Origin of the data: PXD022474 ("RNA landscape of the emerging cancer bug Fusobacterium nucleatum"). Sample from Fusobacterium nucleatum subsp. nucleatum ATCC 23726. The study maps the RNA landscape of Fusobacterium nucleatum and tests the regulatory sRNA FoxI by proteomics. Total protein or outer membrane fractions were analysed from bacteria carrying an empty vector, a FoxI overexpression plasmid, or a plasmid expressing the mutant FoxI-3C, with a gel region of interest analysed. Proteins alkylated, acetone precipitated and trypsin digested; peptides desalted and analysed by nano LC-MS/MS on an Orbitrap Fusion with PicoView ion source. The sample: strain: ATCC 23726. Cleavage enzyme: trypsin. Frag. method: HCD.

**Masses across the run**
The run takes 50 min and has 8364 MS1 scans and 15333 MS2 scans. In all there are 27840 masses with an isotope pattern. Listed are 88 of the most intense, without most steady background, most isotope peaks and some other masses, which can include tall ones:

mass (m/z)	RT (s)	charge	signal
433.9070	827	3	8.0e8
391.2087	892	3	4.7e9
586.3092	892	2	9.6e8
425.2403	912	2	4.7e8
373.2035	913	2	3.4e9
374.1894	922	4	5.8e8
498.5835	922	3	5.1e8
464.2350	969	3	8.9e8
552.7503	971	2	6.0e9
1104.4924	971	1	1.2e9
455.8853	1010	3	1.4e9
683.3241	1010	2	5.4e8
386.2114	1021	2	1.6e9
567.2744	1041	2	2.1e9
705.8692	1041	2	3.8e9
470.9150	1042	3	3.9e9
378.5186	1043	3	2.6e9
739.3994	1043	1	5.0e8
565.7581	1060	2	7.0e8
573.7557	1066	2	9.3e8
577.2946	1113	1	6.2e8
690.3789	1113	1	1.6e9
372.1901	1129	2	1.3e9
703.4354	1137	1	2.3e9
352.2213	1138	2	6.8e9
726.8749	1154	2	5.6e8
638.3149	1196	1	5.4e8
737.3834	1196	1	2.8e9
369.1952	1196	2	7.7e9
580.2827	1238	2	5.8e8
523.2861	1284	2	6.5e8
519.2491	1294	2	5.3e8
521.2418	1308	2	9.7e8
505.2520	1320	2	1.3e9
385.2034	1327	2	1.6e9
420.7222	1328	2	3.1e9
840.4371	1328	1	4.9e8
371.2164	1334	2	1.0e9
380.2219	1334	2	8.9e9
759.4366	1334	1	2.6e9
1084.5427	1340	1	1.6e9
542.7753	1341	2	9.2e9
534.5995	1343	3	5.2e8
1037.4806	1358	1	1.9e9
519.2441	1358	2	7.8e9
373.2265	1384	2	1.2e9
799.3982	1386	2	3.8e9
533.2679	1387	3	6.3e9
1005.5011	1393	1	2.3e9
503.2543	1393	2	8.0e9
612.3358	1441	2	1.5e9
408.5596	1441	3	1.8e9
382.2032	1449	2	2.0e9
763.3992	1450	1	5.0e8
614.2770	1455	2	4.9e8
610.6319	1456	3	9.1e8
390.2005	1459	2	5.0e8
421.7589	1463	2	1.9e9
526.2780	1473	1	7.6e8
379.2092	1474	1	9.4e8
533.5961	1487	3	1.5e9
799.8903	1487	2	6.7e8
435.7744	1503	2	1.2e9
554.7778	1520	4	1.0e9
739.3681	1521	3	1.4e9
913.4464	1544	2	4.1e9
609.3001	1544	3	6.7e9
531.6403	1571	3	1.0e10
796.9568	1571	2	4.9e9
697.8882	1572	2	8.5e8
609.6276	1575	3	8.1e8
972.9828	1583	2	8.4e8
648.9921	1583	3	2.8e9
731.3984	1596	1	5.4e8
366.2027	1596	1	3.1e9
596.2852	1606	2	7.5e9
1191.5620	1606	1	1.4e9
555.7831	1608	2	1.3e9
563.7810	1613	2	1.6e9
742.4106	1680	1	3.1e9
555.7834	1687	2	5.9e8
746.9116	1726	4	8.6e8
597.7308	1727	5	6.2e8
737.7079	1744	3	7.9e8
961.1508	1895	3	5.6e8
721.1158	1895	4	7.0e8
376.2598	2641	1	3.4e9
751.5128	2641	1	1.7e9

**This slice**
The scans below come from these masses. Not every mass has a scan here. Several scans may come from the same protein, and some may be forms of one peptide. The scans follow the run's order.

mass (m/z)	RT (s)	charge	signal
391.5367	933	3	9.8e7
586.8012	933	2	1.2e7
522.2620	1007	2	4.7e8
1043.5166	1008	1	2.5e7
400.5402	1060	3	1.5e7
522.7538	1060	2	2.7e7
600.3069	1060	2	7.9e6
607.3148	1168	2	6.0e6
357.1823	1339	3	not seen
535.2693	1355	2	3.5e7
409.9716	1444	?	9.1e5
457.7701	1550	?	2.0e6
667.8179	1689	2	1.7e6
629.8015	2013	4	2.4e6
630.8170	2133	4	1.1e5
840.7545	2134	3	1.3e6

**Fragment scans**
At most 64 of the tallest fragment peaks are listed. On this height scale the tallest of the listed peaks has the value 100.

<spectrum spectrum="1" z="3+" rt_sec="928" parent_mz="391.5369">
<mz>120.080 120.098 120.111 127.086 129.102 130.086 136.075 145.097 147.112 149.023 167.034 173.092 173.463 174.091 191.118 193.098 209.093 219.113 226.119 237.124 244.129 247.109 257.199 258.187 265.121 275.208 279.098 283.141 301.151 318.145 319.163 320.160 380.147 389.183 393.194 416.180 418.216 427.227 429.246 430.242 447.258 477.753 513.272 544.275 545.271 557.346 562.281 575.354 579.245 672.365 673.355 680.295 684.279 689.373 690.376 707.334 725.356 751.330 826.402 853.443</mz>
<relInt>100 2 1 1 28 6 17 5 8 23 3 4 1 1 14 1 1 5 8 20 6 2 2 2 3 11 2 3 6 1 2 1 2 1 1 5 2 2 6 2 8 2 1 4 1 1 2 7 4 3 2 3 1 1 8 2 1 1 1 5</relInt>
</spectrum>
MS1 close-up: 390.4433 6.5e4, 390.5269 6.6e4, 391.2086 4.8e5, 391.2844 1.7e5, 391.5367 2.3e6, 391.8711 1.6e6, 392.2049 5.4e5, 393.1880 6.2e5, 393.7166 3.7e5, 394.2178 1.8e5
Rank 1: FATYN(+0.98)KGDKK
Certainty: 0.99
Alternative assignments: none
Source protein: Major outer membrane protein (HMPREF0397_1003, D5RCR8)
Peak identities:
  120.080 immonium F
  129.102 y1-H2O
  130.086 y1-NH3
  136.075 immonium Y
  145.097 int(AT-CO)
  147.112 y1
  173.092 int(AT)
  191.118 a2
  219.113 b2
  237.124 int(TY-CO)
  244.129 int(N(+0.98)K)
  247.109 int(TY-H2O)
  257.199 y2-H2O
  265.121 int(TY)
  275.208 y2
  279.098 int(YN(+0.98))
  301.151 int(N(+0.98)KG)
  320.160 b3
  380.147 int(TYN(+0.98))
  416.180 int(N(+0.98)KGD)
  418.216 y7-H2O 2+
  427.227 y7 2+
  429.246 y4-H2O
  447.258 y4
  477.753 y8 2+
  513.272 y9 2+
  557.346 y5-H2O
  575.354 y5
  672.365 y6-H2O
  673.355 y6-NH3
  690.376 y6
  853.443 y7

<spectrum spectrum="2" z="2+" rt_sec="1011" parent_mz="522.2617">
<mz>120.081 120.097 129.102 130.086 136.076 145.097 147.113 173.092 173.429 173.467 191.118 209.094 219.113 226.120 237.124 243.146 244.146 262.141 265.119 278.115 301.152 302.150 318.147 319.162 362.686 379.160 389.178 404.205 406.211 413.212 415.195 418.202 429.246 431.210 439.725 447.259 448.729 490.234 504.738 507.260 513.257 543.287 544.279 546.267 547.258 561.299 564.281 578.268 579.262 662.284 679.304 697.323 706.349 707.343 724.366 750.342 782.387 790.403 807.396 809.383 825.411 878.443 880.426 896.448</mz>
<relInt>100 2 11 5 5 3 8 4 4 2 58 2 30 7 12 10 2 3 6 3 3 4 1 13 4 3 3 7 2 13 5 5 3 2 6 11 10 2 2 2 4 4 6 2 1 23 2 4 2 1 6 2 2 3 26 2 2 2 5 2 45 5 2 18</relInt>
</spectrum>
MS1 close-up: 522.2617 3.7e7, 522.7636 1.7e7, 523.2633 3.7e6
Against scan 1, this peptide measures about 129.08 Da lighter. Recurring here: that scan's b2 and y1. Moved by the same mass, divided by the ion's charge: scan 1's y6 to 561.299 (y5 here), y7 to 724.366 (y6 here), y7 2+ to 362.686 (y6 2+ here), y8 2+ to 413.212 (y7 2+ here), y9 2+ to 448.729 (y8 2+ here).
Rank 1: FATYNKGDK
Certainty: 0.99
Alternative assignments: none
Source protein: Major outer membrane protein (HMPREF0397_1003, D5RCR8)
Peak identities:
  120.081 immonium F
  129.102 y1-H2O
  130.086 y1-NH3
  136.076 immonium Y
  145.097 int(AT-CO)
  147.113 y1
  173.092 int(AT)
  191.118 a2
  219.113 b2
  237.124 int(TY-CO)
  243.146 int(NK)
  262.141 y2
  265.119 int(TY)
  278.115 int(YN)
  301.152 y3-H2O
  302.150 b3-H2O
  319.162 y3
  362.686 y6 2+
  379.160 int(TYN)
  404.205 y7-H2O 2+
  406.211 int(YNK)
  413.212 y7 2+
  415.195 int(NKGD)
  429.246 y4-H2O
  439.725 y8-H2O 2+
  447.259 y4
  448.729 y8 2+
  507.260 int(TYNK)
  513.257 p-H2O 2+
  543.287 y5-H2O
  544.279 y5-NH3
  561.299 y5
  579.262 b5-H2O
  706.349 y6-H2O
  724.366 y6
  782.387 b7
  807.396 y7-H2O
  825.411 y7
  878.443 y8-H2O
  896.448 y8

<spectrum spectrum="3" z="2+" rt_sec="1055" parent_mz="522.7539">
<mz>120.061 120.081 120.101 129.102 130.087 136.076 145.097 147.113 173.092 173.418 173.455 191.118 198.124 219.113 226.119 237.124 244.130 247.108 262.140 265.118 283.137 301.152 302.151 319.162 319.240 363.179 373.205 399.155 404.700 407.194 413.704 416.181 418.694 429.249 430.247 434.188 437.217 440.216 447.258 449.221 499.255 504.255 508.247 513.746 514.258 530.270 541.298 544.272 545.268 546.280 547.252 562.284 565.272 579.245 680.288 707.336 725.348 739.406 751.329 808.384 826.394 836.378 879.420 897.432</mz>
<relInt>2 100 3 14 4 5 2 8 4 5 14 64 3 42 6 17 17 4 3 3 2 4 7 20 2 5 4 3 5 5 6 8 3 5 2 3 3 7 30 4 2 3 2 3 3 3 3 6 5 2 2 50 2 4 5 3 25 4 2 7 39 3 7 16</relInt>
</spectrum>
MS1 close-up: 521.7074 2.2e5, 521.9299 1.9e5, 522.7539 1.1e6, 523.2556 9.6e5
Relative to scan 2, the neutral mass is about 0.98 Da heavier. The peaks in common include that scan's b2, y1, y2, y3 and y4. Shifted by that mass, divided by the ion's charge: scan 2's y5 to 562.284, y6 to 725.348, y6 2+ to 363.179, y7 to 826.394, y7 2+ to 413.704.
Rank 1: FATYN(+0.98)KGDK
Certainty: 0.99
Alternative assignments: none
Source protein: Major outer membrane protein (HMPREF0397_1003, D5RCR8)
Peak identities:
  120.081 immonium F
  129.102 y1-H2O
  130.087 y1-NH3
  136.076 immonium Y
  145.097 int(AT-CO)
  147.113 y1
  173.092 int(AT)
  191.118 a2
  219.113 b2
  237.124 int(TY-CO)
  244.130 y2-H2O
  247.108 int(TY-H2O)
  262.140 y2
  265.118 int(TY)
  301.152 y3-H2O
  302.151 b3-H2O
  319.162 y3
  363.179 y6 2+
  404.700 y7-H2O 2+
  407.194 int(YN(+0.98)K)
  413.704 y7 2+
  416.181 int(N(+0.98)KGD)
  429.249 y4-H2O
  440.216 y8-H2O 2+
  447.258 y4
  449.221 y8 2+
  513.746 p-H2O 2+
  544.272 y5-H2O
  562.284 y5
  707.336 y6-H2O
  725.348 y6
  808.384 y7-H2O
  826.394 y7
  879.420 y8-H2O
  897.432 y8

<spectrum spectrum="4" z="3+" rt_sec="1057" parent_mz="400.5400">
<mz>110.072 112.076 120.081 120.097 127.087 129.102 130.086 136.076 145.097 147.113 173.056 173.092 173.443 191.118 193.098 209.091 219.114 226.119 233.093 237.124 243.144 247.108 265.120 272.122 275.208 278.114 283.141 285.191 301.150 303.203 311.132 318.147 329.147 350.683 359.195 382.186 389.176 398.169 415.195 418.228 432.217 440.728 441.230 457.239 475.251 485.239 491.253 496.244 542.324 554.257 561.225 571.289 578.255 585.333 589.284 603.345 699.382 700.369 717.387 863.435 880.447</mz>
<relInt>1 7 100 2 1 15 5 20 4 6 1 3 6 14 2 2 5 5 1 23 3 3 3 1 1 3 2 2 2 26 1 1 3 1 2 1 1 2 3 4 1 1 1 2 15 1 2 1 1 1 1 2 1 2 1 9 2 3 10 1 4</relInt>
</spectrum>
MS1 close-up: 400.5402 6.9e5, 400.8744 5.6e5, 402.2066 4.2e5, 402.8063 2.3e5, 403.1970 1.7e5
Compared with scan 1, the neutral mass is about 27.01 Da heavier. Shared peaks include that scan's b2 and y1. Moved by the same mass, divided by the ion's charge: that scan's y6 to 717.387, y7 to 880.447, y7 2+ to 440.728, y8 2+ to 491.253.
Rank 1: FATYNKGDK(+27.99)K
Certainty: 0.90
Alternative assignments: none
Source protein: Major outer membrane protein (HMPREF0397_1003, D5RCR8)
Peak identities:
  120.081 immonium F
  129.102 y1-H2O
  130.086 y1-NH3
  136.076 immonium Y
  145.097 int(AT-CO)
  147.113 y1
  173.056 int(GD)
  173.092 int(AT)
  191.118 a2
  219.114 b2
  237.124 int(TY-CO)
  243.144 int(NK)
  247.108 int(TY-H2O)
  265.120 int(TY)
  272.122 int(DK(+27.99))
  278.114 int(YN)
  285.191 y2-H2O
  301.150 int(KGD)
  303.203 y2
  329.147 int(GDK(+27.99))
  350.683 y6-NH3 2+
  359.195 y6 2+
  415.195 int(NKGD)
  418.228 y3
  432.217 y7-NH3 2+
  440.728 y7 2+
  457.239 y4-H2O
  475.251 y4
  491.253 y8 2+
  585.333 y5-H2O
  603.345 y5
  699.382 y6-H2O
  700.369 y6-NH3
  717.387 y6
  863.435 y7-NH3
  880.447 y7

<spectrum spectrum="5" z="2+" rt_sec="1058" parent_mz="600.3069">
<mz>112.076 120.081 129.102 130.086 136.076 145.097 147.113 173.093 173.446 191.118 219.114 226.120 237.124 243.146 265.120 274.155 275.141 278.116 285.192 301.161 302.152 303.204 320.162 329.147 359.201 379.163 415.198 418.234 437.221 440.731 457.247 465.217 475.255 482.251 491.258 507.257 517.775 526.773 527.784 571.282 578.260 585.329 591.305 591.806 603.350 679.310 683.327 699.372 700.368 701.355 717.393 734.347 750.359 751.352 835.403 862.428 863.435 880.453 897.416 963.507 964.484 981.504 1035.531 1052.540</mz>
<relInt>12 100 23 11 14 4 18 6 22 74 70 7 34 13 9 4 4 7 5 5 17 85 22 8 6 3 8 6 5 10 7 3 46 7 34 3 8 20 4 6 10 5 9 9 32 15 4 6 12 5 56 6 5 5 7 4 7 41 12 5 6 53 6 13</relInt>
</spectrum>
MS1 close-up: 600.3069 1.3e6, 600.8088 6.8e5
The same neutral mass as scan 4, at another charge and at about the same time. Shared peaks include scan 4's y3, y4, y5, y6, y6 2+, y7, y7 2+ and y8 2+.
Rank 1: FATYNKGDK(+27.99)K
Certainty: 0.90
Alternative assignments: none
Source protein: Major outer membrane protein (HMPREF0397_1003, D5RCR8)
Peak identities:
  120.081 immonium F
  129.102 y1-H2O
  130.086 y1-NH3
  136.076 immonium Y
  145.097 int(AT-CO)
  147.113 y1
  173.093 int(AT)
  191.118 a2
  219.114 b2
  237.124 int(TY-CO)
  243.146 int(NK)
  265.120 int(TY)
  278.116 int(YN)
  285.192 y2-H2O
  302.152 b3-H2O
  303.204 y2
  320.162 b3
  329.147 int(GDK(+27.99))
  359.201 y6 2+
  379.163 int(TYN)
  415.198 int(NKGD)
  418.234 y3
  440.731 y7 2+
  457.247 y4-H2O
  465.217 b4-H2O
  475.255 y4
  482.251 y8-H2O 2+
  491.258 y8 2+
  507.257 int(TYNK)
  517.775 y9-H2O 2+
  526.773 y9 2+
  591.305 p-H2O 2+
  591.806 p-H2O 2+ 13C
  603.350 y5
  700.368 y6-NH3
  717.393 y6
  863.435 y7-NH3
  880.453 y7
  897.416 b8
  963.507 y8-H2O
  964.484 y8-NH3
  981.504 y8
  1052.540 y9

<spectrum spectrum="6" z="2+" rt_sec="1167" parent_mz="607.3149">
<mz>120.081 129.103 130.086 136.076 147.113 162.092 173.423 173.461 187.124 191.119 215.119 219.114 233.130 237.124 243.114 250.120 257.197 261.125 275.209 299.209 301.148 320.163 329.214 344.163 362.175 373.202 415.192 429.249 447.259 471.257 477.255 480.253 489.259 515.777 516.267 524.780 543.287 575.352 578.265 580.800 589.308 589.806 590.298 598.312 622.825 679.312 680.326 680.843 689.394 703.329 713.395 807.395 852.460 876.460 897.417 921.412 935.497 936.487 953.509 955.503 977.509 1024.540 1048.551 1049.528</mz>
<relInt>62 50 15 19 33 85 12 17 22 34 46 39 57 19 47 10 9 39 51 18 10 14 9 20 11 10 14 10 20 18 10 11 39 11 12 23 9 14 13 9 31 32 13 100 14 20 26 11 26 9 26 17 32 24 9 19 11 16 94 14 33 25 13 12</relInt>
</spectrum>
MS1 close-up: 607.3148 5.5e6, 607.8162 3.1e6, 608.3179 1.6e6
Compared with scan 1, the neutral mass is about 41.03 Da heavier. The peaks in common include that scan's y1, y2, y4 and y5.
Rank 1: (+42.01)-FATYNKGDKK
Certainty: 0.80
Alternative assignments: none
Source protein: Major outer membrane protein (HMPREF0397_1003, D5RCR8), if the peptide is right
Peak identities:
  120.081 immonium F
  129.103 y1-H2O
  130.086 y1-NH3
  136.076 immonium Y
  147.113 y1
  162.092 a1
  233.130 a2
  243.114 b2-H2O
  257.197 y2-H2O
  261.125 b2
  275.209 y2
  344.163 b3-H2O
  362.175 b3
  415.192 int(NKGD)
  429.249 y4-H2O
  447.259 y4
  477.255 y8 2+
  575.352 y5
  598.312 p-H2O 2+
  689.394 y6
  852.460 y7
  921.412 b8-H2O
  935.497 y8-H2O
  936.487 y8-NH3
  953.509 y8
  1024.540 y9

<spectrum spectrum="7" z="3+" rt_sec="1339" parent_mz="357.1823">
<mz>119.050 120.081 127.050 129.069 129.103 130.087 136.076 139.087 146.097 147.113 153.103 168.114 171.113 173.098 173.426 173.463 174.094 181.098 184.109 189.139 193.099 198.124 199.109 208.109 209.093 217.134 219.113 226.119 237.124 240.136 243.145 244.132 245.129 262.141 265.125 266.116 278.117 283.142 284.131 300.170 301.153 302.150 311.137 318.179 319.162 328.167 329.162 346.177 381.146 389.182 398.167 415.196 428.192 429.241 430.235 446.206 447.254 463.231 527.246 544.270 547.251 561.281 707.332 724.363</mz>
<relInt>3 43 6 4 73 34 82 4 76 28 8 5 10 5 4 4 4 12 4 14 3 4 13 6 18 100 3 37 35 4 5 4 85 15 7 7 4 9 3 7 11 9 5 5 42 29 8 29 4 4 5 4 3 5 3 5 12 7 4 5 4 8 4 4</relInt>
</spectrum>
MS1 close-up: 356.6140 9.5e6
Compared with scan 2, the neutral mass is about 26.02 Da heavier. Recurring here: scan 2's y1, y2, y3, y4 and y6. Moved by the same mass: that scan's b2 to 245.129.
Rank 1: (+26.02)-FATYNKGDK
Certainty: 0.85
Alternative assignments: none
Source protein: Major outer membrane protein (HMPREF0397_1003, D5RCR8)
Peak identities:
  120.081 immonium F
  129.103 y1-H2O
  130.087 y1-NH3
  136.076 immonium Y
  146.097 a1
  147.113 y1
  174.094 b1
  217.134 a2
  243.145 int(NK)
  244.132 y2-H2O
  245.129 b2
  262.141 y2
  278.117 int(YN)
  300.170 int(NKG)
  301.153 y3-H2O
  318.179 a3
  319.162 y3
  328.167 b3-H2O
  346.177 b3
  415.196 int(NKGD)
  430.235 y4-NH3
  447.254 y4
  463.231 int(YNKG)
  544.270 y5-NH3
  707.332 y6-NH3
  724.363 y6

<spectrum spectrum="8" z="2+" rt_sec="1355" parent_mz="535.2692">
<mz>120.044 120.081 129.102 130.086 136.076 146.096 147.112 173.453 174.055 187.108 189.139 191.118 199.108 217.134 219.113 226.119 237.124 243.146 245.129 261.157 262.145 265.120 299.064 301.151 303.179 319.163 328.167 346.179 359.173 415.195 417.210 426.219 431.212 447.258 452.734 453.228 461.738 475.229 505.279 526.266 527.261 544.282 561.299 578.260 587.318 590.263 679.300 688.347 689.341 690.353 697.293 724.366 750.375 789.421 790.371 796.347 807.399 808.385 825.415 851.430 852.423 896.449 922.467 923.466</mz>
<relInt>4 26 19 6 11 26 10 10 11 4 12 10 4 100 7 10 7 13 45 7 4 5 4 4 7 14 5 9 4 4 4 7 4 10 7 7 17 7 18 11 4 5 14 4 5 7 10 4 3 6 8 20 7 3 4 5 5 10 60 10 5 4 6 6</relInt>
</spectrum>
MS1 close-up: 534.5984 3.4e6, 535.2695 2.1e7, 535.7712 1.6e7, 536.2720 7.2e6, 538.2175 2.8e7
Same neutral mass and time as scan 7, whose b2, b3, y2, y3, y4 and y6 are here too. So it is probably the same peptide, though this scan can't settle it alone.
Rank 1: unassigned

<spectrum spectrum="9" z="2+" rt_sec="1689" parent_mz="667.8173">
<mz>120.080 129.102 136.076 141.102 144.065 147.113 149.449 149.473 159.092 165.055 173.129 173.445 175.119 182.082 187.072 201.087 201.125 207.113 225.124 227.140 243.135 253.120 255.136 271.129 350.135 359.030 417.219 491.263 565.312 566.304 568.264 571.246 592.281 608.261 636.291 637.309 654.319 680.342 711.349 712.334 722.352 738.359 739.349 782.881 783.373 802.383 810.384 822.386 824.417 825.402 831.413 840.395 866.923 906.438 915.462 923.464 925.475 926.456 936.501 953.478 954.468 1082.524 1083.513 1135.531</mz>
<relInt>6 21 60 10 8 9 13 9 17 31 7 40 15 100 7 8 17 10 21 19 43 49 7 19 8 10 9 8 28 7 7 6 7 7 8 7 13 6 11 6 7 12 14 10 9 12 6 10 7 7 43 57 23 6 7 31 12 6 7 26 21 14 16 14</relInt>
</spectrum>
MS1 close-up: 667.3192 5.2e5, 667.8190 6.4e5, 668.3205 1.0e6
Rank 1: KSQFYGEIEAY
Certainty: 0.99
Alternative assignments: none
Source protein: Major outer membrane protein (HMPREF0397_1003, D5RCR8)
Peak identities:
  120.080 immonium F
  136.076 immonium Y
  182.082 y1
  253.120 y2
  350.135 int(YGE)
  491.263 b4
  711.349 b6
  822.386 b7-H2O
  840.395 b7
  953.478 b8
  1082.524 b9

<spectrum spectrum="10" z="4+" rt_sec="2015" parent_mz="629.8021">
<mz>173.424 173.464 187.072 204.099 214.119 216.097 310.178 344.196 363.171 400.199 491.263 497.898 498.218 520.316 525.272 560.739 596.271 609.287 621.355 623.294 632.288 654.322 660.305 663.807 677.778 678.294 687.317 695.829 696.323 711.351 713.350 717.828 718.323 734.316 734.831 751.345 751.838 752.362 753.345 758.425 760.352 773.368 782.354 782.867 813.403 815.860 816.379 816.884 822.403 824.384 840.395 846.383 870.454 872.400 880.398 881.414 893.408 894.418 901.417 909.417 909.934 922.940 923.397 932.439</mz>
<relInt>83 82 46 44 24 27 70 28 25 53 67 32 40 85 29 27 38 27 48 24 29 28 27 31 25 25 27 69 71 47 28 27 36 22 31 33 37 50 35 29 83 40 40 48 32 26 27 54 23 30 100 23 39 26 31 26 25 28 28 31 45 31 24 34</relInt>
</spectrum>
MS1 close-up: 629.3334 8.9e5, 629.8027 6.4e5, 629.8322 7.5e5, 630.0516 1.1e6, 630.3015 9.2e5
Against scan 9, this peptide measures about 1181.56 Da heavier. Recurring here: that scan's b4, b6 and b7.
Rank 1: KSQFYGEIEAYLYQHTPLYK and a calcium ion in place of two protons (+37.947 Da), position not fixed by the fragments
Certainty: 0.90
Alternative assignments: none
Source protein: Major outer membrane protein (HMPREF0397_1003, D5RCR8)
Peak identities:
  310.178 y2
  344.196 b3
  491.263 b4
  520.316 y4
  525.272 y8 2+
  560.739 b9 2+
  621.355 y5
  654.322 b5
  677.778 b11 2+
  711.351 b6
  734.316 b12 2+
  758.425 y6
  773.368 y12-H2O 2+
  782.354 y12 2+
  815.860 b13 2+
  840.395 b7
  894.418 y14-H2O 2+
  922.940 y15-H2O 2+

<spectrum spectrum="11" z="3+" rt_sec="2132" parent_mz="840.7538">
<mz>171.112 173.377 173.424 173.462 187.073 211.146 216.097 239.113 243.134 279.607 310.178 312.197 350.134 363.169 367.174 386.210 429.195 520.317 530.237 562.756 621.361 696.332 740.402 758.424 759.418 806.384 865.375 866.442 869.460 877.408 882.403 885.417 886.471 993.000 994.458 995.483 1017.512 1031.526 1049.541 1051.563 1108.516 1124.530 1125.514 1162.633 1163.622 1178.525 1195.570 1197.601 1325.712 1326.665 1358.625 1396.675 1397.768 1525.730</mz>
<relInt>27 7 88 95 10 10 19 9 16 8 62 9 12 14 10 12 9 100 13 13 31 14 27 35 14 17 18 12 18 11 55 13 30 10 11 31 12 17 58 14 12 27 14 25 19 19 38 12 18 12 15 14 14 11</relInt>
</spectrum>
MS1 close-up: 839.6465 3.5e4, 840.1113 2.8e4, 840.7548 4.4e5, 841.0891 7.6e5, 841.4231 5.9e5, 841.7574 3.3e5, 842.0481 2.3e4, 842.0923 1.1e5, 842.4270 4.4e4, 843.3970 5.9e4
Compared with scan 10, this peptide measures about 4.06 Da heavier. The peaks in common include scan 10's y2, y4, y5 and y6. Shifted by that mass, divided by the ion's charge: scan 10's b9 2+ to 562.756.
Rank 1: (+42.01)-KSQFYGEIEAYLYQHTPLYK
Certainty: 0.85
Alternative assignments: none
Source protein: Major outer membrane protein (HMPREF0397_1003, D5RCR8)
Peak identities:
  171.112 b1
  187.073 int(GE)
  211.146 int(PL)
  216.097 int(SQ)
  239.113 int(HT)
  243.134 int(EI)
  310.178 y2
  350.134 int(YGE)
  363.169 int(SQF)
  367.174 int(QHT)
  386.210 b3
  520.317 y4
  530.237 int(YQHT)
  562.756 b9 2+
  621.361 y5
  696.332 b5
  740.402 y6-H2O
  758.424 y6
  865.375 b7-NH3
  869.460 y7-NH3
  882.403 b7
  886.471 y7
  995.483 b8
  1031.526 y8-H2O
  1049.541 y8
  1124.530 b9
  1162.633 y9
  1178.525 b10-NH3
  1195.570 b10
  1325.712 y10
  1358.625 b11

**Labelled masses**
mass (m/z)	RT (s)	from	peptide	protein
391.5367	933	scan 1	FATYN(+0.98)KGDKK	Major outer membrane protein (D5RCR8)
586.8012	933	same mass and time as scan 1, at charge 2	FATYN(+0.98)KGDKK	Major outer membrane protein (D5RCR8)
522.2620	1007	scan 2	FATYNKGDK	Major outer membrane protein (D5RCR8)
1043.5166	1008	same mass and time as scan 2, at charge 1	FATYNKGDK	Major outer membrane protein (D5RCR8)
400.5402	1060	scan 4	FATYNKGDK(+27.99)K	Major outer membrane protein (D5RCR8)
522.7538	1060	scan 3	FATYN(+0.98)KGDK	Major outer membrane protein (D5RCR8)
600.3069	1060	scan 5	FATYNKGDK(+27.99)K	Major outer membrane protein (D5RCR8)
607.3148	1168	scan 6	(+42.01)-FATYNKGDKK (uncertain)	Major outer membrane protein (D5RCR8), if the peptide is right
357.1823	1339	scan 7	(+26.02)-FATYNKGDK	Major outer membrane protein (D5RCR8)
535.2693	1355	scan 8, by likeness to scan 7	(+26.02)-FATYNKGDK	Major outer membrane protein (D5RCR8)
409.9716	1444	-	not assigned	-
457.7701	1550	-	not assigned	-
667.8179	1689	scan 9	KSQFYGEIEAY	Major outer membrane protein (D5RCR8)
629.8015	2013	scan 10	KSQFYGEIEAYLYQHTPLYK + a calcium ion in place of two protons (+37.947 Da) (site open)	Major outer membrane protein (D5RCR8)
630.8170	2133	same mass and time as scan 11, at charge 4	(+42.01)-KSQFYGEIEAYLYQHTPLYK	Major outer membrane protein (D5RCR8)
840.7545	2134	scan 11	(+42.01)-KSQFYGEIEAYLYQHTPLYK	Major outer membrane protein (D5RCR8)

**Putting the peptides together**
- Scans 1, 2, 3, 4, 5, 7, 9, 10 and 11: 4 peptides of Major outer membrane protein (HMPREF0397_1003, D5RCR8). These scans cover residues 251-279 of its 368 residues. Scan 6 may belong here too.